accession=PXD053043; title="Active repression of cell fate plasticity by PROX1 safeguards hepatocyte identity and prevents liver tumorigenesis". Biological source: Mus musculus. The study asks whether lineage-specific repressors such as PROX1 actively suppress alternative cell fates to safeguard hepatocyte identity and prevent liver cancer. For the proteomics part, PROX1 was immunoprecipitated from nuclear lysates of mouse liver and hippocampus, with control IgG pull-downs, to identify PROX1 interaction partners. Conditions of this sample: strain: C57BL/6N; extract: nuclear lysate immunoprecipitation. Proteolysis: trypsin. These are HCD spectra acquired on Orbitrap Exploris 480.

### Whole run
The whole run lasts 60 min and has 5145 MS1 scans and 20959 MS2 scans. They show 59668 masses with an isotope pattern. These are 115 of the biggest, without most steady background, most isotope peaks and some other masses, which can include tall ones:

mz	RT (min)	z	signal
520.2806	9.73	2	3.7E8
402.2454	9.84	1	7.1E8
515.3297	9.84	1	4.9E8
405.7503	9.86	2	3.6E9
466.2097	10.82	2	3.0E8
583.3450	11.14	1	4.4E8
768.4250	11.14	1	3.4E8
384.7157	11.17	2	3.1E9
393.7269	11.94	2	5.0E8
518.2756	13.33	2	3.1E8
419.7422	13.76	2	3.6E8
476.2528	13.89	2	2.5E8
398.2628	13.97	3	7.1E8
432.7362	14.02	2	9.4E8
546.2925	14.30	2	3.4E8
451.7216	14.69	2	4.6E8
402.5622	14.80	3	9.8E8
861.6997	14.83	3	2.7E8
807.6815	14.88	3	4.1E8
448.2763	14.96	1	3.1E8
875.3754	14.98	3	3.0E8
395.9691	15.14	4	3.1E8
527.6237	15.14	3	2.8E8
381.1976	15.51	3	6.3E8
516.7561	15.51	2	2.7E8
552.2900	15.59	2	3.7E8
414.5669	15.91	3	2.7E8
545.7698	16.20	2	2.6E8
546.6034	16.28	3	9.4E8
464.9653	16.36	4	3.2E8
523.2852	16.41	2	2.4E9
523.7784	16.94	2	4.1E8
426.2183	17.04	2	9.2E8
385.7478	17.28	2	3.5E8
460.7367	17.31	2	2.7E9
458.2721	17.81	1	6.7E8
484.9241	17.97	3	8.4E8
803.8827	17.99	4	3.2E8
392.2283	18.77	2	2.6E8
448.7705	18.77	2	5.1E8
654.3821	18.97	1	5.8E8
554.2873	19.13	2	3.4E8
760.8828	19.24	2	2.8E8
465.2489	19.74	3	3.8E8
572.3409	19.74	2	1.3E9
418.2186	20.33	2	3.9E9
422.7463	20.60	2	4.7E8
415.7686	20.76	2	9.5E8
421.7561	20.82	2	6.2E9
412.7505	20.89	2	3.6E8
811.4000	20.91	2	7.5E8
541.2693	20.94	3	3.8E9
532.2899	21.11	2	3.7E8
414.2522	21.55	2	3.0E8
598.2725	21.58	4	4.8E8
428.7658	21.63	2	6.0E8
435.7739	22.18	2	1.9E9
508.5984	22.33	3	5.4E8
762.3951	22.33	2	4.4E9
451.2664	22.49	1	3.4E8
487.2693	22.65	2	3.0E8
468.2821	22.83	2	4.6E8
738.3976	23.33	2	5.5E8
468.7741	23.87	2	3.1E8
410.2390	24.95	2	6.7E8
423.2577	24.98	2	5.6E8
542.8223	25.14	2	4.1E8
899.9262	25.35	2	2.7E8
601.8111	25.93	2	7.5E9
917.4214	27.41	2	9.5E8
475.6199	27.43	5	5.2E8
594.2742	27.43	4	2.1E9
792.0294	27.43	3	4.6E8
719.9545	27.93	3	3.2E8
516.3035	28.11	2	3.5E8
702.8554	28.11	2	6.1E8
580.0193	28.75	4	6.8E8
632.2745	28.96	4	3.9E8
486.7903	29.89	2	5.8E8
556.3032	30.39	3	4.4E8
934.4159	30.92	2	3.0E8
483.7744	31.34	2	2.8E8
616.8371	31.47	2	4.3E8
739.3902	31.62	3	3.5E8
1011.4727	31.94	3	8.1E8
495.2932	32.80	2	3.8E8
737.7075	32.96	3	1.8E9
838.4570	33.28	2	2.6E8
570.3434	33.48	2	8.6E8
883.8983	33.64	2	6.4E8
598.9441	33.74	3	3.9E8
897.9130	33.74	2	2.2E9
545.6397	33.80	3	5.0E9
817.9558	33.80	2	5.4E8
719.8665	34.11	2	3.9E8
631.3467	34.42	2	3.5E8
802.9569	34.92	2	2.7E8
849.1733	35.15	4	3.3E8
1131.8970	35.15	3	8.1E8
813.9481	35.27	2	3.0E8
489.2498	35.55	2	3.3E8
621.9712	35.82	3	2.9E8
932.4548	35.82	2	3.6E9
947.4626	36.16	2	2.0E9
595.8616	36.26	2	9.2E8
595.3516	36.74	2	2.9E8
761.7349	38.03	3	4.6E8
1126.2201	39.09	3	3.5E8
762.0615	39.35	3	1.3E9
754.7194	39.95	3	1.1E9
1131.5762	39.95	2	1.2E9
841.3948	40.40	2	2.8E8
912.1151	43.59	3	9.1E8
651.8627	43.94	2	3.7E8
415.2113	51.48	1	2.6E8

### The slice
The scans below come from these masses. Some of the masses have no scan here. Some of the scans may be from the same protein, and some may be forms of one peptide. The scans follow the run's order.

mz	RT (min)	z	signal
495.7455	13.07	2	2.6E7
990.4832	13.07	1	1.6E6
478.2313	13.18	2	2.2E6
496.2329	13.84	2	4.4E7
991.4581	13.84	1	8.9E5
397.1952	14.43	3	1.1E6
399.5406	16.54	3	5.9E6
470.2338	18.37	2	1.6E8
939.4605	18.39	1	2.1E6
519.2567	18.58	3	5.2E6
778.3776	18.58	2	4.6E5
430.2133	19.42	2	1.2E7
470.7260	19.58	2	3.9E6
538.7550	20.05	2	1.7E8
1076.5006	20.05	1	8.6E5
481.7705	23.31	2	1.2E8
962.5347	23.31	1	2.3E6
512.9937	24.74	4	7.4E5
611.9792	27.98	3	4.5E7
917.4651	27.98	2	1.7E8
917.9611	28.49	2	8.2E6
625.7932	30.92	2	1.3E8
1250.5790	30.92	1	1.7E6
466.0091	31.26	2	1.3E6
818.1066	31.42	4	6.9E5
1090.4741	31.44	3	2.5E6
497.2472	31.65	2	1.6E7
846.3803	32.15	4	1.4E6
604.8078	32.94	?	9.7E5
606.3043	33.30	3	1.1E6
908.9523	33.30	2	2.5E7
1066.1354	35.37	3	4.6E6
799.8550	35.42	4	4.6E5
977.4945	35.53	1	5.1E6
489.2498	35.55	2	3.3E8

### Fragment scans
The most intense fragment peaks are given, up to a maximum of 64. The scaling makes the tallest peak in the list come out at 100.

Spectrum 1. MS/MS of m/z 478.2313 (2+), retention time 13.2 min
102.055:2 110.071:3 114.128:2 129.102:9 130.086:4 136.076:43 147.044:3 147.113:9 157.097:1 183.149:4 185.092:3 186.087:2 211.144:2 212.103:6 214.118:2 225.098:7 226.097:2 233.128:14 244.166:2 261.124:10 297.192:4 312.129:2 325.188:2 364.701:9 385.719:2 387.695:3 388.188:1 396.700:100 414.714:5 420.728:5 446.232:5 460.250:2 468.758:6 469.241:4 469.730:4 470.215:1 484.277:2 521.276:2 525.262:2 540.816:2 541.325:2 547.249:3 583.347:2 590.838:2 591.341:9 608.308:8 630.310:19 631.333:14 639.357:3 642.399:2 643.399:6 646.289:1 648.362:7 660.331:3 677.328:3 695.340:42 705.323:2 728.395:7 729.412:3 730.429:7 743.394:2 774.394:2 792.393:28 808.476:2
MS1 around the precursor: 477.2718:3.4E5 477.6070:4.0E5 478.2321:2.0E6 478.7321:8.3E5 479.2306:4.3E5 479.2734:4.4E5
Peak identities:
mz,ion
147.113,y1 +K
521.276,y4 +NM[Oxidation]L
608.308,y5 +S
695.340,y6 +S
792.393,y7 +P
396.700,y7 2+
261.124,b2 +YP
129.102,y1-H2O
130.086,y1-NH3
677.328,y6-H2O
728.395,y7-CH4SO
364.701,y7-CH4SO 2+
387.695,y7-H2O 2+
388.188,y7-NH3 2+
233.128,a2
446.232,p-CH4SO 2+
157.097,int. PS-CO
185.092,int. PS
646.289,int. PSSNM[Oxidation]L
136.076,imm(Y)
Match: YPSSNM[Oxidation]LK
Confidence: very high
From: Prospero homeobox protein 1 (Prox1, P48437)

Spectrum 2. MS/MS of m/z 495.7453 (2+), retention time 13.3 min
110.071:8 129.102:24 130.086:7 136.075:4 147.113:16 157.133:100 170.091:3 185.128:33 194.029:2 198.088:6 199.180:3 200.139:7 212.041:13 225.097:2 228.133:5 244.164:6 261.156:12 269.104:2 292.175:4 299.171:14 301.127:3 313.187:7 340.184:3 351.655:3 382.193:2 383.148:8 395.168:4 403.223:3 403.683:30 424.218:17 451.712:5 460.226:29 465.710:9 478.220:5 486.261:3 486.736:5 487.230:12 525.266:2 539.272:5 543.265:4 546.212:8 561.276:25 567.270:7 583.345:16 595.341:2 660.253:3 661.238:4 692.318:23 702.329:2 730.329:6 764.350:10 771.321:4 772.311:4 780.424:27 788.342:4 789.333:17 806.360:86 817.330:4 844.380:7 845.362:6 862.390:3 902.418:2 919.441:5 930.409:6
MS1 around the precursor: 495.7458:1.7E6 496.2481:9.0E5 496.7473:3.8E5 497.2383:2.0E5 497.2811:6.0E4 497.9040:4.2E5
Peak identities:
mz,ion
147.113,y1 +K
261.156,y2 +N
424.218,y3 +Y
561.276,y4 +H
692.318,y5 +M
806.360,y6 +N
403.683,y6 2+
919.441,y7 +L
460.226,y7 2+
185.128,b2 +AL
299.171,b3 +N
567.270,b5 +MH
730.329,b6 +Y
844.380,b7 +N
129.102,y1-H2O
130.086,y1-NH3
543.265,y4-H2O
789.333,y6-NH3
395.168,y6-NH3 2+
902.418,y7-NH3
451.712,y7-NH3 2+
157.133,a2
539.272,a5
486.736,p-H2O 2+
487.230,p-NH3 2+
200.139,int. LN-CO
228.133,int. LN
269.104,int. MH
301.127,int. HY
383.148,int. NMH
546.212,int. NMHY
110.071,imm(H)
136.075,imm(Y)
Match: ALNMHYNK
Confidence: very high
From: Prospero homeobox protein 1 (Prox1, P48437)

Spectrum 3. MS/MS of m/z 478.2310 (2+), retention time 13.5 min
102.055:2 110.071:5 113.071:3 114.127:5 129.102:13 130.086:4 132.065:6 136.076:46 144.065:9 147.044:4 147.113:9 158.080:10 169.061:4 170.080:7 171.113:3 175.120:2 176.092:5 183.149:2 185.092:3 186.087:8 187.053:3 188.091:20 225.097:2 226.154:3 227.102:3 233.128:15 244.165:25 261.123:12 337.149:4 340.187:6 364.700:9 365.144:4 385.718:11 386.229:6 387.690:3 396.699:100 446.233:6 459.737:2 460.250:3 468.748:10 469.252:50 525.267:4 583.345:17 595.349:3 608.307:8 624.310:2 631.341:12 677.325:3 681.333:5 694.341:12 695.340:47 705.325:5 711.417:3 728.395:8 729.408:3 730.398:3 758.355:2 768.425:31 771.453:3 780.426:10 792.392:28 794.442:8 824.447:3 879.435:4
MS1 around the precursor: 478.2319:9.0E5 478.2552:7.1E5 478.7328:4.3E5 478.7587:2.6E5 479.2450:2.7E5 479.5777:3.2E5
Same precursor as scan 1 and at about the same time. Recurring here: that scan's b2, y1, y5, y6, y7 and y7 2+.
Peak identities:
mz,ion
147.113,y1 +K
608.307,y5
695.340,y6 +S
792.392,y7 +P
396.699,y7 2+
261.123,b2 +YP
129.102,y1-H2O
130.086,y1-NH3
631.341,y6-CH4SO
677.325,y6-H2O
728.395,y7-CH4SO
364.700,y7-CH4SO 2+
387.690,y7-H2O 2+
233.128,a2
446.233,p-CH4SO 2+
185.092,int. PS
136.076,imm(Y)
Match: YPSSNM[Oxidation]LK
Confidence: very high
From: Prospero homeobox protein 1 (Prox1, P48437)

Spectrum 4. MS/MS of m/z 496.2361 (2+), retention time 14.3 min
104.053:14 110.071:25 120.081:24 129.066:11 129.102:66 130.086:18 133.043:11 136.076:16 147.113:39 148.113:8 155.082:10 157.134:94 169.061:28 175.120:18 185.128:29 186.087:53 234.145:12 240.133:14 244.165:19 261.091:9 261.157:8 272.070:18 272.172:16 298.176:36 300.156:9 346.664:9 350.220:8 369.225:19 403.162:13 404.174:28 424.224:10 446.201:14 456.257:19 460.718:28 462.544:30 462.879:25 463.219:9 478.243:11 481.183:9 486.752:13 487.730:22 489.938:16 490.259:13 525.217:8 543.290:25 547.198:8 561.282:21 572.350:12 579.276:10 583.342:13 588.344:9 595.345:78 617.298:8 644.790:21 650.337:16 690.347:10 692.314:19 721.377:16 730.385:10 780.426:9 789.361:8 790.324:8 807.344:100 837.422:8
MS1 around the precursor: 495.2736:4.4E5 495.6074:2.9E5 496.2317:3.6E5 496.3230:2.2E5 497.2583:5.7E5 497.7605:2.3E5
Compared with scan 2, this peptide measures about 0.98 Da heavier. Recurring here: that scan's b2, y1, y2, y3, y4 and y5. Moved by the same mass, divided by the ion's charge: scan 2's b3 to 300.156, y6 to 807.344, y6 2+ to 404.174, y7 2+ to 460.718.
Peak identities:
mz,ion
147.113,y1 +K
261.157,y2 +N
424.224,y3 +Y
561.282,y4 +H
692.314,y5 +M
346.664,y5 2+
807.344,y6 +N[Deamidated]
404.174,y6 2+
460.718,y7 2+ +L
185.128,b2 +AL
300.156,b3 +N[Deamidated]
129.102,y1-H2O
130.086,y1-NH3
790.324,y6-NH3
157.134,a2
487.730,p-NH3 2+
547.198,int. N[Deamidated]MHY
104.053,imm(M)
110.071,imm(H)
136.076,imm(Y)
Match: ALN[Deamidated]MHYNK
Confidence: very high
From: Prospero homeobox protein 1 (Prox1, P48437)

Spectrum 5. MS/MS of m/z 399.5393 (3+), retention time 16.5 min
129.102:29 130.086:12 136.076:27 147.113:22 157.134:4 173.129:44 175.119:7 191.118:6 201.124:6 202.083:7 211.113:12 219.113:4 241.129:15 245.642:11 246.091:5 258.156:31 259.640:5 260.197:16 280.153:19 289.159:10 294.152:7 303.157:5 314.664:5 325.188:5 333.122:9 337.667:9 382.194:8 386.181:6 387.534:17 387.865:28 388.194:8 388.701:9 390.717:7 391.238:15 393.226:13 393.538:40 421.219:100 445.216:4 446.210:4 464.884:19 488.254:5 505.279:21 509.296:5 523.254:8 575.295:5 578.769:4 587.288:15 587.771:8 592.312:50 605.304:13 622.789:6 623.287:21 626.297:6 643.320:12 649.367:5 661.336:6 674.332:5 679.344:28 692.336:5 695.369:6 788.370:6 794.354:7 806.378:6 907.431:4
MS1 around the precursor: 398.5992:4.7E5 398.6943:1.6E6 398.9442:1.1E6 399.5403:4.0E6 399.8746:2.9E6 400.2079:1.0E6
Peak identities:
mz,ion
147.113,y1 +K
260.197,y2 +L
391.238,y3 +M
505.279,y4 +N
592.312,y5 +S
679.344,y6 +S
388.701,y7 2+ +P
258.156,b2 +TR
421.219,b3 +Y
211.113,b3 2+
259.640,b4 2+ +P
605.304,b5 +S
303.157,b5 2+
692.336,b6 +S
806.378,b7 +N
129.102,y1-H2O
130.086,y1-NH3
488.254,y4-NH3
661.336,y6-H2O
241.129,b2-NH3
587.288,b5-H2O
294.152,b5-H2O 2+
674.332,b6-H2O
337.667,b6-H2O 2+
788.370,b7-H2O
393.226,a3
393.538,p-H2O 3+
202.083,int. SN
246.091,int. NM
333.122,int. SNM
446.210,int. SNML
136.076,imm(Y)
Match: TRYPSSNMLK
Confidence: very high
From: Prospero homeobox protein 1 (Prox1, P48437)

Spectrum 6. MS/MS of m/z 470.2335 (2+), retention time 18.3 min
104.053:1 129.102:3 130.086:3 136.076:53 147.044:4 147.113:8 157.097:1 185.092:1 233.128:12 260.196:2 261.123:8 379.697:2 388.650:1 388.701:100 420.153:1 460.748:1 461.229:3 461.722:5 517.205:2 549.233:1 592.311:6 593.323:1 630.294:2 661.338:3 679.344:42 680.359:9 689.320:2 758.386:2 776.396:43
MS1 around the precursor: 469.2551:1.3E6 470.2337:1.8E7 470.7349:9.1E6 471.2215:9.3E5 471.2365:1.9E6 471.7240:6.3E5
Against scan 3, this peptide measures about 16.00 Da lighter. Shared peaks include that scan's b2 and y1. Moved by the same mass, divided by the ion's charge: scan 3's y5 to 592.311, y6 to 679.344, y7 to 776.396, y7 2+ to 388.701.
Peak identities:
mz,ion
147.113,y1 +K
260.196,y2 +L
592.311,y5 +SNM
679.344,y6 +S
776.396,y7 +P
388.701,y7 2+
261.123,b2 +YP
549.233,b5 +SSN
129.102,y1-H2O
130.086,y1-NH3
661.338,y6-H2O
758.386,y7-H2O
379.697,y7-H2O 2+
233.128,a2
461.229,p-H2O 2+
461.722,p-NH3 2+
157.097,int. PS-CO
185.092,int. PS
420.153,int. SSNM
517.205,int. PSSNM
630.294,int. PSSNML
104.053,imm(M)
136.076,imm(Y)
Match: YPSSNMLK
Confidence: very high
From: Prospero homeobox protein 1 (Prox1, P48437)

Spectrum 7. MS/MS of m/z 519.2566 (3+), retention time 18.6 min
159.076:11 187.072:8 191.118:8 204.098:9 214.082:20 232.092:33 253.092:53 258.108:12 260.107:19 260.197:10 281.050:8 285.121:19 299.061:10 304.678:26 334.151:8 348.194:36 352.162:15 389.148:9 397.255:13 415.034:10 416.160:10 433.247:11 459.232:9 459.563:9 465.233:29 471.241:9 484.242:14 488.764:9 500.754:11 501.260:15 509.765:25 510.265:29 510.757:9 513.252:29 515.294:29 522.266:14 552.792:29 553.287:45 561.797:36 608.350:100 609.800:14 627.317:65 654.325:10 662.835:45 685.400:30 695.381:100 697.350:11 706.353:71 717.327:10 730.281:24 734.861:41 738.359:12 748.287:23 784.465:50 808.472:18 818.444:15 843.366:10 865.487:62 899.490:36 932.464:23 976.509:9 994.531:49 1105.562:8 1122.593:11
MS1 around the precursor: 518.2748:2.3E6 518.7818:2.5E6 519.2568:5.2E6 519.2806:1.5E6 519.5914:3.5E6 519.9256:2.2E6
Peak identities:
mz,ion
260.197,y2 +LK
397.255,y3 +H
608.350,y5 +PN
304.678,y5 2+
695.381,y6 +S
348.194,y6 2+
808.472,y7 +L
865.487,y8 +G
433.247,y8 2+
994.531,y9 +E
1122.593,y10 +Q
561.797,y10 2+
627.317,y11 2+ +M
662.835,y12 2+ +A
706.353,y13 2+ +S
734.861,y14 2+ +G
232.092,b3 +SGS
748.287,b8
976.509,y9-H2O
488.764,y9-H2O 2+
1105.562,y10-NH3
552.792,y10-H2O 2+
553.287,y10-NH3 2+
654.325,y12-NH3 2+
697.350,y13-H2O 2+
214.082,b3-H2O
285.121,b4-H2O
416.160,b5-H2O
730.281,b8-H2O
843.366,b9-H2O
204.098,a3
513.252,p-H2O 3+
159.076,int. SA
187.072,int. EG
258.108,int. QE
260.107,int. MQ
389.148,int. MQE
Match: SGSAMQEGLSPNHLK
Confidence: very high
From: Prospero homeobox protein 1 (Prox1, P48437)

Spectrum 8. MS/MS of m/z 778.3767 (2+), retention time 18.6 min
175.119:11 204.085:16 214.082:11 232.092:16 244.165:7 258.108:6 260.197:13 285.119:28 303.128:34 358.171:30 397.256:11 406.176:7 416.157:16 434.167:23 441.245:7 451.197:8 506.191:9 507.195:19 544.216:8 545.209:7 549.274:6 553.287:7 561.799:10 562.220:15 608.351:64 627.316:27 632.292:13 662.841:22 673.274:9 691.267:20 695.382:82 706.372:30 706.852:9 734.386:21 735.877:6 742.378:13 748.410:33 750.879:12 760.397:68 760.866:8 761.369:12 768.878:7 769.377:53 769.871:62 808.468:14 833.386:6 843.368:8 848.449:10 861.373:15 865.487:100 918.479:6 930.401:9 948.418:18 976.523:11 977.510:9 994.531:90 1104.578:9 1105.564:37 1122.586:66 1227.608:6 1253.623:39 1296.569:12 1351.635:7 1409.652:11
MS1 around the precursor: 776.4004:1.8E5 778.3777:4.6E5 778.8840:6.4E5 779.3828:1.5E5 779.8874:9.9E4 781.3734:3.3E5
The same neutral mass as scan 7, in a different charge state and at about the same time. The peaks in common include that scan's y6, y7, y8, y9, y10, y10 2+, y11 2+ and y12 2+.
Peak identities:
mz,ion
260.197,y2 +LK
397.256,y3 +H
608.351,y5 +PN
695.382,y6 +S
808.468,y7 +L
865.487,y8 +G
994.531,y9 +E
1122.586,y10 +Q
561.799,y10 2+
1253.623,y11 +M
627.316,y11 2+
662.841,y12 2+ +A
232.092,b3 +SGS
303.128,b4 +A
434.167,b5 +M
562.220,b6 +Q
691.267,b7 +E
861.373,b9 +GL
948.418,b10 +S
1296.569,b13 +PNH
1409.652,b14 +L
848.449,y8-NH3
976.523,y9-H2O
977.510,y9-NH3
1104.578,y10-H2O
1105.564,y10-NH3
553.287,y10-NH3 2+
214.082,b3-H2O
285.119,b4-H2O
416.157,b5-H2O
544.216,b6-H2O
545.209,b6-NH3
843.368,b9-H2O
930.401,b10-H2O
406.176,a5
833.386,a9
769.377,p-H2O 2+
769.871,p-NH3 2+
258.108,int. QE
Match: SGSAMQEGLSPNHLK
Confidence: very high
From: Prospero homeobox protein 1 (Prox1, P48437)

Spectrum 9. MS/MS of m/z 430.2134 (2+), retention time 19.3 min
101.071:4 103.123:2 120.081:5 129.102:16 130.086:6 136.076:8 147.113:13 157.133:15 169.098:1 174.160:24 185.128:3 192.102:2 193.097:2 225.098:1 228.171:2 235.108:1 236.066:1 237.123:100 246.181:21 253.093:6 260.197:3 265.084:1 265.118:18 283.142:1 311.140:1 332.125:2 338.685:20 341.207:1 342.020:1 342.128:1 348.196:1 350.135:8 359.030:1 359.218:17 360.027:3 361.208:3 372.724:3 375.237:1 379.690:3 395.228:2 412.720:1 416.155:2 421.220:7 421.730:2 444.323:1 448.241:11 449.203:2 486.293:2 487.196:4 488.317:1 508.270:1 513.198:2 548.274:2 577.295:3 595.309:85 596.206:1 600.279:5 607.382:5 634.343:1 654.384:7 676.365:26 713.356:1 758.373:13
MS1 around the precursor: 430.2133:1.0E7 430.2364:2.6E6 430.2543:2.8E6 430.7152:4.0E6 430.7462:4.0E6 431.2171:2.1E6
Peak identities:
mz,ion
147.113,y1 +K
246.181,y2 +V
361.208,y3 +D
448.241,y4 +S
595.309,y5 +F
758.373,y6 +Y
379.690,y6 2+
265.118,b2 +TY
129.102,y1-H2O
130.086,y1-NH3
228.171,y2-H2O
577.295,y5-H2O
237.123,a2
235.108,int. FS
283.142,int. YF-CO
311.140,int. YF
332.125,int. FSD-H2O
350.135,int. FSD
449.203,int. FSDV
513.198,int. YFSD
120.081,imm(F)
136.076,imm(Y)
Match: TYFSDVK
Confidence: very high
From: Prospero homeobox protein 1 (Prox1, P48437)

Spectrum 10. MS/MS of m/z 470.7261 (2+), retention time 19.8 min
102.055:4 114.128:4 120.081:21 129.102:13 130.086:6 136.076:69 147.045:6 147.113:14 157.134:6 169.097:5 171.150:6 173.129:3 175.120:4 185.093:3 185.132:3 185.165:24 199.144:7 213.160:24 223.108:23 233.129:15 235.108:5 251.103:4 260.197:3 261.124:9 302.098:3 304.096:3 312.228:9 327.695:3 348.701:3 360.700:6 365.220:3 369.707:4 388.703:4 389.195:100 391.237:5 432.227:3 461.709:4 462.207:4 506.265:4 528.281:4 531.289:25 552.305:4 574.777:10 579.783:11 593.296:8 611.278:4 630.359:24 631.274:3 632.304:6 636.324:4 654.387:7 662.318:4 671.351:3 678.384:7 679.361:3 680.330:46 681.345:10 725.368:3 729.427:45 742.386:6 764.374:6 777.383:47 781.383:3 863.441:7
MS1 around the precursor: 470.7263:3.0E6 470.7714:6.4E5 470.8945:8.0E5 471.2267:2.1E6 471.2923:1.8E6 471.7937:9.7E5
Against scan 6, this peptide measures about 0.99 Da heavier. Shared peaks include that scan's b2, y1 and y2. Moved by the same mass, divided by the ion's charge: scan 6's y5 to 593.296, y6 to 680.330, y7 to 777.383, y7 2+ to 389.195.
Peak identities:
mz,ion
147.113,y1 +K
260.197,y2 +L
391.237,y3 +M
506.265,y4 +N[Deamidated]
593.296,y5 +S
680.330,y6 +S
777.383,y7 +P
389.195,y7 2+
261.124,b2 +YP
129.102,y1-H2O
130.086,y1-NH3
662.318,y6-H2O
233.129,a2
185.093,int. PS
631.274,int. PSSN[Deamidated]ML
136.076,imm(Y)
Match: YPSSN[Deamidated]MLK
Confidence: very high
From: Prospero homeobox protein 1 (Prox1, P48437)

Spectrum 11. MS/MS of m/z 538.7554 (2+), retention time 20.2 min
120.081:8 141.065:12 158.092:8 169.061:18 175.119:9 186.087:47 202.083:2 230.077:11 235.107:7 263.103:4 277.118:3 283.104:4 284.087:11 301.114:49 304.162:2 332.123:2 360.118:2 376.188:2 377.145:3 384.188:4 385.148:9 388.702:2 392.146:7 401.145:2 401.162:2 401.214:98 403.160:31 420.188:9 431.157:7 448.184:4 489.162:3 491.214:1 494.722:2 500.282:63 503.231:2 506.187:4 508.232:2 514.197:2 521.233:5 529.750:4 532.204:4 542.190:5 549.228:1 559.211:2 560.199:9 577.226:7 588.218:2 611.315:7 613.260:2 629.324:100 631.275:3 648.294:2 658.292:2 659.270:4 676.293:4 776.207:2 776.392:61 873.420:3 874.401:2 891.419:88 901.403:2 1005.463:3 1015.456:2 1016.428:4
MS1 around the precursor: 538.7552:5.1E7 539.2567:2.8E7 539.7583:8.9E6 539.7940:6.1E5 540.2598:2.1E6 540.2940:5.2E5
Peak identities:
mz,ion
175.119,y1 +R
304.162,y2 +E
401.214,y3 +P
500.282,y4 +V
629.324,y5 +E
776.392,y6 +F
388.702,y6 2+
891.419,y7 +D
1005.463,y8 +N
503.231,y8 2+
186.087,b2 +AN
301.114,b3 +D
448.184,b4 +F
577.226,b5 +E
676.293,b6 +V
384.188,y3-NH3
611.315,y5-H2O
874.401,y7-NH3
494.722,y8-NH3 2+
169.061,b2-NH3
283.104,b3-H2O
284.087,b3-NH3
431.157,b4-NH3
559.211,b5-H2O
560.199,b5-NH3
659.270,b6-NH3
158.092,a2
420.188,a4
549.228,a5
648.294,a6
529.750,p-H2O 2+
202.083,int. ND-CO
230.077,int. ND
235.107,int. DF-CO
263.103,int. DF
277.118,int. FE
376.188,int. FEV
377.145,int. NDF
392.146,int. DFE
491.214,int. DFEV
506.187,int. NDFE
120.081,imm(F)
Match: ANDFEVPER
Confidence: very high
From: Prospero homeobox protein 1 (Prox1, P48437)

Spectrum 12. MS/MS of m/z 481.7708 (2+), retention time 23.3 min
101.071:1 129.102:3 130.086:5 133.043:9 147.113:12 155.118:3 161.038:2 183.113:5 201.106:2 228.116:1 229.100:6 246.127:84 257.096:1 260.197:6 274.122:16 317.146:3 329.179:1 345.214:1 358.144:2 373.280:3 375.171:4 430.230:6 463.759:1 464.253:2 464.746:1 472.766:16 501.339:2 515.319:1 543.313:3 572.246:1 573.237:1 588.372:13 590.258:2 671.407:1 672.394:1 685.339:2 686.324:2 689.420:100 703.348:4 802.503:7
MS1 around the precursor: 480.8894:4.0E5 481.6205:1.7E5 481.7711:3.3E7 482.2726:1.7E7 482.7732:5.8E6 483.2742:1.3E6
Peak identities:
mz,ion
147.113,y1 +K
260.197,y2 +I
373.280,y3 +L
501.339,y4 +Q
588.372,y5 +S
689.420,y6 +T
345.214,y6 2+
802.503,y7 +I
274.122,b2 +C[Carbamidomethyl]I
375.171,b3 +T
590.258,b5 +SQ
703.348,b6 +L
129.102,y1-H2O
130.086,y1-NH3
671.407,y6-H2O
672.394,y6-NH3
572.246,b5-H2O
573.237,b5-NH3
685.339,b6-H2O
686.324,b6-NH3
133.043,a1
246.127,a2
472.766,p-H2O 2+
317.146,int. TSQ
329.179,int. SQL
430.230,int. ITSQ
101.071,imm(Q)
Match: C[Carbamidomethyl]ITSQLIK
Confidence: very high
From: Prospero homeobox protein 1 (Prox1, P48437)

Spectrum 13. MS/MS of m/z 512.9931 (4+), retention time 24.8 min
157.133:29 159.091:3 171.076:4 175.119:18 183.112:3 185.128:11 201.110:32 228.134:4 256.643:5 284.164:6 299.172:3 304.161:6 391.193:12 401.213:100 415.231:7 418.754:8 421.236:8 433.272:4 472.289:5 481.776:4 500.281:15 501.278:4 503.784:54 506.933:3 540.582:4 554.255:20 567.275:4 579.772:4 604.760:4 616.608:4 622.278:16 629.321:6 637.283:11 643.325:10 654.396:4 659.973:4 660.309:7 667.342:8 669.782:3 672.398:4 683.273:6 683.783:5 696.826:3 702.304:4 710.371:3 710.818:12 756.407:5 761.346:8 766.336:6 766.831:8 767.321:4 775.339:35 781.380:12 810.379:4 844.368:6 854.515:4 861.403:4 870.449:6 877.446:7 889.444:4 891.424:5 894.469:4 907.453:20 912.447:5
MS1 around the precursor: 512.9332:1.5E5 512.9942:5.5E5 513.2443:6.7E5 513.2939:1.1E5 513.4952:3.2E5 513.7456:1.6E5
Compared with scan 11, this peptide measures about 972.45 Da heavier. Recurring here: that scan's y1, y2, y3, y4, y5 and y7.
Peak identities:
mz,ion
175.119,y1 +R
304.161,y2 +E
401.213,y3 +P
201.110,y3 2+
500.281,y4 +V
629.321,y5 +E
891.424,y7 +DF
660.309,y11 2+
810.379,y13 2+ +HY
540.582,y13 3+
622.278,y15 3+ +NM
659.973,y16 3+ +L
185.128,b2 +AL
299.172,b3 +N
567.275,b5 +MH
844.368,b7 +YN
579.772,b10 2+ +KAN[Deamidated]
637.283,b11 2+ +D
710.818,b12 2+ +F
775.339,b13 2+ +E
702.304,b12-NH3 2+
766.336,b13-H2O 2+
766.831,b13-NH3 2+
157.133,a2
228.134,int. LN
Match: ALNMHYNKAN[Deamidated]DFEVPER
Confidence: moderate
Alternatives: ALNMHYN[Deamidated]KANDFEVPER - very low
The fragments leave the site open.
From: Prospero homeobox protein 1 (Prox1, P48437)

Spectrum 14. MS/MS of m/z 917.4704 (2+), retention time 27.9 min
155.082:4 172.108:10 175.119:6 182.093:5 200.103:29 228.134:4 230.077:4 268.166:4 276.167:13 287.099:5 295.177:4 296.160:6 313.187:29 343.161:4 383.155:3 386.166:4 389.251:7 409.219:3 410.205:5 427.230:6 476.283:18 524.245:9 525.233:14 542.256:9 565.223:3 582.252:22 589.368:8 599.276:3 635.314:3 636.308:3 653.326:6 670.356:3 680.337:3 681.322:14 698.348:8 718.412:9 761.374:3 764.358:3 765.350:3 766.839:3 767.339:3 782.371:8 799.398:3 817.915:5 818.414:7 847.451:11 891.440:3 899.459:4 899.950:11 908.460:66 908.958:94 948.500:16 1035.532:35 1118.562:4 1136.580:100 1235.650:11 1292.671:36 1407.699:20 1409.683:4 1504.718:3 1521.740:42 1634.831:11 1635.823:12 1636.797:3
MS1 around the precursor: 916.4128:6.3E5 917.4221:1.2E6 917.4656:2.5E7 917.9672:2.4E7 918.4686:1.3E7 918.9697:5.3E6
Peak identities:
mz,ion
175.119,y1 +R
276.167,y2 +T
389.251,y3 +I
476.283,y4 +S
589.368,y5 +L
718.412,y6 +E
847.451,y7 +E
948.500,y8 +T
1035.532,y9 +S
1136.580,y10 +T
1235.650,y11 +V
1292.671,y12 +G
1407.699,y13 +D
1521.740,y14 +N
761.374,y14 2+
1634.831,y15 +I
817.915,y15 2+
200.103,b2 +QA
313.187,b3 +I
427.230,b4 +N
542.256,b5 +D
599.276,b6 +G
698.348,b7 +V
799.398,b8 +T
1118.562,y10-H2O
1504.718,y14-NH3
182.093,b2-H2O
295.177,b3-H2O
296.160,b3-NH3
409.219,b4-H2O
410.205,b4-NH3
524.245,b5-H2O
525.233,b5-NH3
582.252,b6-NH3
680.337,b7-H2O
681.322,b7-NH3
782.371,b8-NH3
172.108,a2
670.356,a7
908.460,p-H2O 2+
908.958,p-NH3 2+
228.134,int. IN
230.077,int. ND
287.099,int. NDG
343.161,int. IND
386.166,int. NDGV
818.414,y15 2+ isotope
1635.823,y15 isotope
Match: QAINDGVTSTEELSITR
Confidence: very high
From: Prospero homeobox protein 1 (Prox1, P48437)

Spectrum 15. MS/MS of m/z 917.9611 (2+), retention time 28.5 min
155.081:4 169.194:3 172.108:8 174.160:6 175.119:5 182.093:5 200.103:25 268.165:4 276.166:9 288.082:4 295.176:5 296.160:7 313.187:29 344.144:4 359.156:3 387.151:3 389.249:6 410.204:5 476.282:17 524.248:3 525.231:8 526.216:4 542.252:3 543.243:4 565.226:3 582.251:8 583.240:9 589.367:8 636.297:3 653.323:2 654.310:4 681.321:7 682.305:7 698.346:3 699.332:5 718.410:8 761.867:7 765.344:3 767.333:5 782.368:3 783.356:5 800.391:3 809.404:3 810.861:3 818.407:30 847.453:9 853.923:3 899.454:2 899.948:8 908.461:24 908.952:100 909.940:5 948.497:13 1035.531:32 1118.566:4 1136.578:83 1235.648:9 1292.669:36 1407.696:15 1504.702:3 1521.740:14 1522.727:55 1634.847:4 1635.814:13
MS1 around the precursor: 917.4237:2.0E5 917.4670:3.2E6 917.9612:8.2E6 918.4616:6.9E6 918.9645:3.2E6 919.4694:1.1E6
Against scan 14, the neutral mass is about 0.98 Da heavier. Recurring here: scan 14's y6, y7, y8, y9, y10, y11, y12 and y13. Shifted by that mass, divided by the ion's charge: scan 14's b5 to 543.243, b7 to 699.332, y14 to 1522.727, y14 2+ to 761.867, y15 to 1635.814.
Peak identities:
mz,ion
175.119,y1 +R
276.166,y2 +T
389.249,y3 +I
476.282,y4 +S
589.367,y5 +L
718.410,y6 +E
847.453,y7 +E
948.497,y8 +T
1035.531,y9 +S
1136.578,y10 +T
1235.648,y11 +V
1292.669,y12 +G
1407.696,y13 +D
1522.727,y14 +N[Deamidated]
761.867,y14 2+
1635.814,y15 +I
818.407,y15 2+
853.923,y16 2+ +A
200.103,b2 +QA
313.187,b3 +I
543.243,b5 +N[Deamidated]D
699.332,b7 +GV
1118.566,y10-H2O
1504.702,y14-H2O
809.404,y15-H2O 2+
182.093,b2-H2O
295.176,b3-H2O
296.160,b3-NH3
410.204,b4-H2O
525.231,b5-H2O
526.216,b5-NH3
582.251,b6-H2O
583.240,b6-NH3
681.321,b7-H2O
682.305,b7-NH3
782.368,b8-H2O
783.356,b8-NH3
172.108,a2
908.952,p-H2O 2+
288.082,int. N[Deamidated]DG
344.144,int. IN[Deamidated]D
387.151,int. N[Deamidated]DGV
Match: QAIN[Deamidated]DGVTSTEELSITR
Confidence: very high
From: Prospero homeobox protein 1 (Prox1, P48437)

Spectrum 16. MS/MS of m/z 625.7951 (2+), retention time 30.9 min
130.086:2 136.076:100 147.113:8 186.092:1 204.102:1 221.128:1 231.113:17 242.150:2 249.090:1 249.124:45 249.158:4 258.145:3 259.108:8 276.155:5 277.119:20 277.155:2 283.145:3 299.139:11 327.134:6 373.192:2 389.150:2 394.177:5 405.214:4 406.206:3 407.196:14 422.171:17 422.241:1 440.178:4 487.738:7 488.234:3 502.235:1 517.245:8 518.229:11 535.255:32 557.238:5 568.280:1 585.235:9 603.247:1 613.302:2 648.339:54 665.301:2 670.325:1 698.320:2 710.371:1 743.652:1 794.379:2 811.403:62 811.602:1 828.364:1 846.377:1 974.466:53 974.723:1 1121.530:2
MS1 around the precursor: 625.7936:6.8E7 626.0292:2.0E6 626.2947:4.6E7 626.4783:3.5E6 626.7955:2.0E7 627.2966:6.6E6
Peak identities:
mz,ion
147.113,y1 +K
276.155,y2 +E
407.196,y3 +M
535.255,y4 +Q
648.339,y5 +I
811.403,y6 +Y
406.206,y6 2+
974.466,y7 +Y
487.738,y7 2+
1121.530,y8 +F
277.119,b2 +EF
440.178,b3 +Y
603.247,b4 +Y
130.086,y1-NH3
258.145,y2-H2O
517.245,y4-H2O
518.229,y4-NH3
794.379,y6-NH3
259.108,b2-H2O
422.171,b3-H2O
585.235,b4-H2O
698.320,b5-H2O
249.124,a2
242.150,int. IQ
249.158,int. YI-CO
277.155,int. YI
299.139,int. YY-CO
327.134,int. YY
373.192,int. IQM
389.150,int. QME
405.214,int. YIQ
502.235,int. IQME
568.280,int. YYIQ
136.076,imm(Y)
Match: EFYYIQMEK
Confidence: very high
From: Prospero homeobox protein 1 (Prox1, P48437) (or a close relative)

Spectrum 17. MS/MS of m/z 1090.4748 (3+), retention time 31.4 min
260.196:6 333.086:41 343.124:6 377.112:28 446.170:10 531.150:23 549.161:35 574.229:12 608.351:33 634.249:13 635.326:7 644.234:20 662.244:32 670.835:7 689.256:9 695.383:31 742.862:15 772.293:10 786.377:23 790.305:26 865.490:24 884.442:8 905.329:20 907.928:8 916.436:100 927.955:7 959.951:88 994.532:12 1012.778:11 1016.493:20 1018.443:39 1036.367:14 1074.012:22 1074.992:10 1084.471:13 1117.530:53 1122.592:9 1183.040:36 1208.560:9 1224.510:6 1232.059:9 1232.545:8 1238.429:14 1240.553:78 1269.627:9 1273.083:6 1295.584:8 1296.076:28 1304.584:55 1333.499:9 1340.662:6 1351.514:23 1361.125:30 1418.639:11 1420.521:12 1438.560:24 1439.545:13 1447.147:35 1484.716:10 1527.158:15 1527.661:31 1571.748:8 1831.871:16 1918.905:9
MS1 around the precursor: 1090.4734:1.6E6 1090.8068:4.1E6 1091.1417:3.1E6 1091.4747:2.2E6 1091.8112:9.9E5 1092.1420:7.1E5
Compared with scan 7, this peptide measures about 1713.65 Da heavier. Recurring here: scan 7's y2, y5, y6, y8, y9 and y10. Moved by the same mass, divided by the ion's charge: scan 7's y10 2+ to 1418.639 (y26 2+ here).
Peak identities:
mz,ion
260.196,y2 +LK
608.351,y5 +PNH
695.383,y6 +S
865.490,y8 +GL
994.532,y9 +E
1122.592,y10 +Q
1269.627,y11 +M[Oxidation]
1340.662,y12 +A
670.835,y12 2+
1484.716,y14 +GS
742.862,y14 2+
1571.748,y15 +S
786.377,y15 2+
1831.871,y17 +PY
916.436,y17 2+
1918.905,y18 +S
959.951,y18 2+
1016.493,y19 2+ +I
1074.012,y20 2+ +D
1117.530,y21 2+ +S
1183.040,y22 2+ +M
1240.553,y23 2+ +D
1304.584,y24 2+ +Q
1361.125,y25 2+ +L
1418.639,y26 2+ +D
1447.147,y27 2+ +G
1527.158,y28 2+ +C[Carbamidomethyl]
1018.443,y28 3+
377.112,b3 +SEC[Carbamidomethyl]
549.161,b5 +GD
662.244,b6 +L
790.305,b7 +Q
905.329,b8 +D
1036.367,b9 +M
1238.429,b11 +SD
1351.514,b12 +I
884.442,y17-CH4SO 2+
907.928,y17-NH3 2+
927.955,y18-CH4SO 2+
1208.560,y23-CH4SO 2+
1295.584,y24-H2O 2+
1296.076,y24-NH3 2+
531.150,b5-H2O
644.234,b6-H2O
772.293,b7-H2O
1333.499,b12-H2O
634.249,a6
1084.471,p-H2O 3+
333.086,int. C[Carbamidomethyl]GD
446.170,int. C[Carbamidomethyl]GDL
1527.661,y28 2+ isotope
Match: SEC[Carbamidomethyl]GDLQDMSDISPYSGSAM[Oxidation]QEGLSPNHLK
Confidence: very high
From: Prospero homeobox protein 1 (Prox1, P48437)

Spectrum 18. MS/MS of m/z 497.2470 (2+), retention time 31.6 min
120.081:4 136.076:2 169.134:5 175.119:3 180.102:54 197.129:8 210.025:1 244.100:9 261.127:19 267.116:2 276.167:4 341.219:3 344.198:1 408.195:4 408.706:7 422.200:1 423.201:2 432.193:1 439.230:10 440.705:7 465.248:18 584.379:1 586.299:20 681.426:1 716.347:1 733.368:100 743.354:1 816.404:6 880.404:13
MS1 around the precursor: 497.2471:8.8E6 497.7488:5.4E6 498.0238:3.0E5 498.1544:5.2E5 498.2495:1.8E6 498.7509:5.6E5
Peak identities:
mz,ion
175.119,y1 +R
276.167,y2 +T
439.230,y3 +Y
586.299,y4 +F
733.368,y5 +F
880.404,y6 +M[Oxidation]
440.705,y6 2+
261.127,b2 +LM[Oxidation]
408.195,b3 +F
422.200,y3-NH3
716.347,y5-NH3
816.404,y6-CH4SO
408.706,y6-CH4SO 2+
432.193,y6-NH3 2+
197.129,b2-CH4SO
344.198,b3-CH4SO
465.248,p-CH4SO 2+
120.081,imm(F)
136.076,imm(Y)
Match: LM[Oxidation]FFYTR
Confidence: very high
From: Prospero homeobox protein 1 (Prox1, P48437)

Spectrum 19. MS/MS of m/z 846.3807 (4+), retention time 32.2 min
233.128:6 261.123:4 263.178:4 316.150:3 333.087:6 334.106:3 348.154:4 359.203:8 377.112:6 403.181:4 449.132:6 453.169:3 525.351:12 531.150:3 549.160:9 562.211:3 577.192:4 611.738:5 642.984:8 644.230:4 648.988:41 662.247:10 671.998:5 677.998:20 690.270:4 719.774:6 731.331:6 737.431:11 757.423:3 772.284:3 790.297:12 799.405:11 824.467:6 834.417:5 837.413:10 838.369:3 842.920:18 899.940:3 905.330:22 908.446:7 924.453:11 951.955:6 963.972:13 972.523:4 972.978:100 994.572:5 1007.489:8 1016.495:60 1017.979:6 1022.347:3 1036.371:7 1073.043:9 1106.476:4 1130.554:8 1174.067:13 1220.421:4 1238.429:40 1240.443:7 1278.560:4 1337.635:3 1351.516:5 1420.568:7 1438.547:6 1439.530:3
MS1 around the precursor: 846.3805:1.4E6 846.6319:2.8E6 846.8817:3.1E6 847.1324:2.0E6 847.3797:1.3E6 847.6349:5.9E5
Relative to scan 17, the neutral mass is about 113.09 Da heavier. Recurring here: that scan's b3, b5, b6, b7, b8, b9, b11 and b12. Moved by the same mass, divided by the ion's charge: scan 17's y14 2+ to 799.405 (y15 2+ here), y15 2+ to 842.920 (y16 2+ here), y17 2+ to 972.978 (y18 2+ here), y18 2+ to 1016.495 (y19 2+ here), y19 2+ to 1073.043 (y20 2+ here).
Peak identities:
mz,ion
525.351,y4
263.178,y4 2+
737.431,y6 +PN[Deamidated]
824.467,y7 +S
994.572,y9 +GL
799.405,y15 2+
842.920,y16 2+ +S
924.453,y17 2+ +Y
972.978,y18 2+ +P
648.988,y18 3+
1016.495,y19 2+ +S
677.998,y19 3+
1073.043,y20 2+ +I
1130.554,y21 2+ +D
1174.067,y22 2+ +S
377.112,b3 +SEC[Carbamidomethyl]
549.160,b5 +GD
662.247,b6 +L
790.297,b7 +Q
905.330,b8 +D
1036.371,b9 +M
1238.429,b11 +SD
1351.516,b12 +I
1438.547,b13 +S
963.972,y18-H2O 2+
1007.489,y19-H2O 2+
531.150,b5-H2O
644.230,b6-H2O
1220.421,b11-H2O
233.128,int. PY-CO
261.123,int. PY
316.150,int. SDI
333.087,int. C[Carbamidomethyl]GD
334.106,int. DMS
348.154,int. SPY
403.181,int. SDIS
449.132,int. DMSD
Match: SEC[Carbamidomethyl]GDLQDMSDISPYSGSAMQEGLSPN[Deamidated]HLKK
Confidence: high
From: Prospero homeobox protein 1 (Prox1, P48437)

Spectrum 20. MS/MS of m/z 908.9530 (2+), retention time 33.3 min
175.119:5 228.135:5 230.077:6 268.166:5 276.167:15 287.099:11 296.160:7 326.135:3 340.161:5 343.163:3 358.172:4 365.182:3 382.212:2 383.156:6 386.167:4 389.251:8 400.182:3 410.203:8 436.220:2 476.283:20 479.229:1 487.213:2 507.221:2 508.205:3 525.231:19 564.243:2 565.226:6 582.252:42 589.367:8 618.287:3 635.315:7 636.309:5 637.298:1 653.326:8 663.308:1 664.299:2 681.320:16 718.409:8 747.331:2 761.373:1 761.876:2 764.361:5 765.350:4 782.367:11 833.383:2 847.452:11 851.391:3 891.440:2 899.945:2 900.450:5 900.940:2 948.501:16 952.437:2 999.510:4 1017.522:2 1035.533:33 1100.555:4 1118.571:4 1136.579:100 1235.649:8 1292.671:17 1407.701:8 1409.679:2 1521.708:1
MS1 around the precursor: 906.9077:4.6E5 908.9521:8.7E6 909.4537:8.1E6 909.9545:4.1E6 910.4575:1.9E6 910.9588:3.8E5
Against scan 14, the neutral mass is about 17.03 Da lighter. Shared peaks include scan 14's y7, y8, y9, y10, y11, y12, y13 and y14 2+. Moved by the same mass: that scan's b3 to 296.160, b4 to 410.203, b5 to 525.231, b6 to 582.252, b7 to 681.320.
Peak identities:
mz,ion
175.119,y1 +R
276.167,y2 +T
389.251,y3 +I
476.283,y4 +S
589.367,y5 +L
718.409,y6 +E
847.452,y7 +E
948.501,y8 +T
1035.533,y9 +S
1136.579,y10 +T
1235.649,y11 +V
1292.671,y12 +G
1407.701,y13 +D
761.373,y14 2+ +N
296.160,b3 +[Gln->pyro-Glu]-QAI
410.203,b4 +N
525.231,b5 +D
582.252,b6 +G
681.320,b7 +V
782.367,b8 +T
1017.522,y9-H2O
1118.571,y10-H2O
507.221,b5-H2O
508.205,b5-NH3
564.243,b6-H2O
565.226,b6-NH3
663.308,b7-H2O
664.299,b7-NH3
764.361,b8-H2O
851.391,b9-H2O
952.437,b10-H2O
268.166,a3
382.212,a4
653.326,a7
899.945,p-H2O 2+
228.135,int. IN
230.077,int. ND
287.099,int. NDG
343.163,int. IND
386.167,int. NDGV
400.182,int. INDG
761.876,y14 2+ isotope
900.450,p-H2O 2+ isotope
Match: [Gln->pyro-Glu]-QAINDGVTSTEELSITR
Confidence: very high
From: Prospero homeobox protein 1 (Prox1, P48437)

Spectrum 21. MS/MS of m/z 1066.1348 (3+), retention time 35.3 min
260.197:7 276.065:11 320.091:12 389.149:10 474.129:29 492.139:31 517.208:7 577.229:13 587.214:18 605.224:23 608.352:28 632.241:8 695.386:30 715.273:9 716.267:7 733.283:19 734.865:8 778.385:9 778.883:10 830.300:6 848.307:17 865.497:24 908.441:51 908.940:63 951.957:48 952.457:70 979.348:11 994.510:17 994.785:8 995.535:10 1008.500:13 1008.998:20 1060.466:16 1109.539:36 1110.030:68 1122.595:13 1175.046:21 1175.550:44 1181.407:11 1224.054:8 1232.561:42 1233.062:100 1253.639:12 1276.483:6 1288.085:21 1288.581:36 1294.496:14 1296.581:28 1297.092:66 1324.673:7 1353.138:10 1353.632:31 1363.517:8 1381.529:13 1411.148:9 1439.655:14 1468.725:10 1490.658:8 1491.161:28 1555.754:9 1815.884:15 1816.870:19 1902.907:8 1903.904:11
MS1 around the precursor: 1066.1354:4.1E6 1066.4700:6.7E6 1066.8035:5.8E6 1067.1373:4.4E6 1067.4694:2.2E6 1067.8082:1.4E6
Relative to scan 17, this peptide measures about 73.02 Da lighter. Recurring here: scan 17's y2, y5, y6, y8 and y10. Moved by the same mass, divided by the ion's charge: scan 17's y28 2+ to 1490.658.
Peak identities:
mz,ion
260.197,y2 +LK
608.352,y5 +PNH
695.386,y6 +S
865.497,y8 +GL
1122.595,y10 +QE
1253.639,y11 +M
1324.673,y12 +A
1468.725,y14 +GS
734.865,y14 2+
1555.754,y15 +S
778.385,y15 2+
1815.884,y17 +PY
908.441,y17 2+
1902.907,y18 +S
951.957,y18 2+
1008.500,y19 2+ +I
1109.539,y21 2+ +SD
1175.046,y22 2+ +M
1232.561,y23 2+ +D
1296.581,y24 2+ +Q
1353.138,y25 2+ +L
1490.658,y28 2+ +CGD
320.091,b3 +SEC
492.139,b5 +GD
605.224,b6 +L
733.283,b7 +Q
848.307,b8 +D
979.348,b9 +M
1181.407,b11 +SD
1294.496,b12 +I
1381.529,b13 +S
1224.054,y23-NH3 2+
1288.085,y24-NH3 2+
474.129,b5-H2O
587.214,b6-H2O
715.273,b7-H2O
830.300,b8-H2O
1276.483,b12-H2O
1363.517,b13-H2O
577.229,a6
1060.466,p-NH3 3+
276.065,int. CGD
389.149,int. MQE
778.883,y15 2+ isotope
908.940,y17 2+ isotope
952.457,y18 2+ isotope
1008.998,y19 2+ isotope
1175.550,y22 2+ isotope
1233.062,y23 2+ isotope
1288.581,y24-NH3 2+ isotope
1297.092,y24 2+ isotope
1353.632,y25 2+ isotope
1903.904,y18 isotope
Match: SECGDLQDMSDISPYSGSAMQEGLSPNHLK
Confidence: very high
From: Prospero homeobox protein 1 (Prox1, P48437)

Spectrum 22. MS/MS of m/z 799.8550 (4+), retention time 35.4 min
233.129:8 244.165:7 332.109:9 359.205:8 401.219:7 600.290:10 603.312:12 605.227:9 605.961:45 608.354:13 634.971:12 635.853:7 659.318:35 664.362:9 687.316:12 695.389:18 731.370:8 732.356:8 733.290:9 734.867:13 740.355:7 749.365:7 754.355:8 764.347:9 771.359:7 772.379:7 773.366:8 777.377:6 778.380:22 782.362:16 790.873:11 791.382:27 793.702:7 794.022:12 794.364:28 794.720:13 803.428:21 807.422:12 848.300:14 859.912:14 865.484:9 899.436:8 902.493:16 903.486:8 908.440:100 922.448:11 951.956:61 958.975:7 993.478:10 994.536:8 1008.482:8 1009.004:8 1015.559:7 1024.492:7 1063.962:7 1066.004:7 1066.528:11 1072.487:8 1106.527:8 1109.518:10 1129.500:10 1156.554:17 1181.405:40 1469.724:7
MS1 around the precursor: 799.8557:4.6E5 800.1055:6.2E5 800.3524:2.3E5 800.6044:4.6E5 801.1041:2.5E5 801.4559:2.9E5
The same neutral mass as scan 21, at another charge and at about the same time. Shared peaks include that scan's y6, y8, y14 2+, y15 2+, y17 2+, y18 2+, y19 2+ and y21 2+.
Peak identities:
mz,ion
608.354,y5
695.389,y6 +S
865.484,y8 +GL
994.536,y9 +E
734.867,y14 2+
778.380,y15 2+ +S
859.912,y16 2+ +Y
908.440,y17 2+ +P
605.961,y17 3+
951.956,y18 2+ +S
634.971,y18 3+
1008.482,y19 2+ +I
1066.004,y20 2+ +D
1109.518,y21 2+ +S
605.227,b6
733.290,b7 +Q
848.300,b8 +D
1181.405,b11 +MSD
899.436,y17-H2O 2+
Match: SECGDLQDMSDISPYSGSAMQEGLSPNHLK
Confidence: very high
From: Prospero homeobox protein 1 (Prox1, P48437)

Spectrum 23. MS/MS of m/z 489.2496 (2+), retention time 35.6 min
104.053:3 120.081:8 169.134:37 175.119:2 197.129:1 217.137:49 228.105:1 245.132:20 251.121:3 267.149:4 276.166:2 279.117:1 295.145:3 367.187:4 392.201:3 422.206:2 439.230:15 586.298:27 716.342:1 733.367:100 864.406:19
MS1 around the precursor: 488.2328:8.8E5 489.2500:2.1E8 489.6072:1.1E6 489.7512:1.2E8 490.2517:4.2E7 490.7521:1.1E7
Compared with scan 18, the neutral mass is about 15.99 Da lighter. The peaks in common include scan 18's y1, y2, y3, y4 and y5. Moved by the same mass: scan 18's b2 to 245.132, b3 to 392.201, y6 to 864.406.
Peak identities:
mz,ion
175.119,y1 +R
276.166,y2 +T
439.230,y3 +Y
586.298,y4 +F
733.367,y5 +F
367.187,y5 2+
864.406,y6 +M
245.132,b2 +LM
392.201,b3 +F
422.206,y3-NH3
716.342,y5-NH3
217.137,a2
251.121,int. MF-CO
267.149,int. FF-CO
279.117,int. MF
295.145,int. FF
104.053,imm(M)
120.081,imm(F)
Match: LMFFYTR
Confidence: very high
From: Prospero homeobox protein 1 (Prox1, P48437)

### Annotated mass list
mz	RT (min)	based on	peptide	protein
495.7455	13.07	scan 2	ALNMHYNK	Prox1
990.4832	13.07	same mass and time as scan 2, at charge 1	ALNMHYNK	Prox1
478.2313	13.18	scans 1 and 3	YPSSNM[Oxidation]LK	Prox1
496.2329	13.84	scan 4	ALN[Deamidated]MHYNK	Prox1
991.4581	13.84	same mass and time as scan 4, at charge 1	ALN[Deamidated]MHYNK	Prox1
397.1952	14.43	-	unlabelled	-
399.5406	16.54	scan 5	TRYPSSNMLK	Prox1
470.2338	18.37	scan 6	YPSSNMLK	Prox1
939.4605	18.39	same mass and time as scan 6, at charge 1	YPSSNMLK	Prox1
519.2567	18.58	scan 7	SGSAMQEGLSPNHLK	Prox1
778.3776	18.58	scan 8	SGSAMQEGLSPNHLK	Prox1
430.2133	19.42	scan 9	TYFSDVK	Prox1
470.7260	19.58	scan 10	YPSSN[Deamidated]MLK	Prox1
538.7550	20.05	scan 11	ANDFEVPER	Prox1
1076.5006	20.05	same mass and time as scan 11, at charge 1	ANDFEVPER	Prox1
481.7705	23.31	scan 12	C[Carbamidomethyl]ITSQLIK	Prox1
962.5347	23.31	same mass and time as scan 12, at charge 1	C[Carbamidomethyl]ITSQLIK	Prox1
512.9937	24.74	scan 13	ALNMHYNKAN[Deamidated]DFEVPER (site uncertain)	Prox1
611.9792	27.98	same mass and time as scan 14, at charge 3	QAINDGVTSTEELSITR	Prox1
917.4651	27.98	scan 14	QAINDGVTSTEELSITR	Prox1
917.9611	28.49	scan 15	QAIN[Deamidated]DGVTSTEELSITR	Prox1
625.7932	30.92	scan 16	EFYYIQMEK	Prox1 (or a close relative)
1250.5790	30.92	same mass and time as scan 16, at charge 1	EFYYIQMEK	Prox1 (or a close relative)
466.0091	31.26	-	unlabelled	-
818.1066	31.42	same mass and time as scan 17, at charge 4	SEC[Carbamidomethyl]GDLQDMSDISPYSGSAM[Oxidation]QEGLSPNHLK	Prox1
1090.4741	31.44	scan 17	SEC[Carbamidomethyl]GDLQDMSDISPYSGSAM[Oxidation]QEGLSPNHLK	Prox1
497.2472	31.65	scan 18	LM[Oxidation]FFYTR	Prox1
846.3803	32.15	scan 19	SEC[Carbamidomethyl]GDLQDMSDISPYSGSAMQEGLSPN[Deamidated]HLKK	Prox1
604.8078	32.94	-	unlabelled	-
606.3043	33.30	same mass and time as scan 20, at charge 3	[Gln->pyro-Glu]-QAINDGVTSTEELSITR	Prox1
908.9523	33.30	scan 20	[Gln->pyro-Glu]-QAINDGVTSTEELSITR	Prox1
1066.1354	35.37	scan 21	SECGDLQDMSDISPYSGSAMQEGLSPNHLK	Prox1
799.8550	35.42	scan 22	SECGDLQDMSDISPYSGSAMQEGLSPNHLK	Prox1
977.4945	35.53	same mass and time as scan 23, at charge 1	LMFFYTR	Prox1
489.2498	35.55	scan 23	LMFFYTR	Prox1

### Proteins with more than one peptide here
- Scans 1, 2, 3, 4, 5, 6, 7, 8, 9, 10, 11, 12, 13, 14, 15, 16, 17, 18, 19, 20, 21, 22 and 23: 13 peptides of Prospero homeobox protein 1 (Prox1, P48437). These scans cover residues 557-587, 590-611, 615-622, 629-637, 641-657 and 664-680 of its 737 residues. 1 of the peptides could also come from a close relative.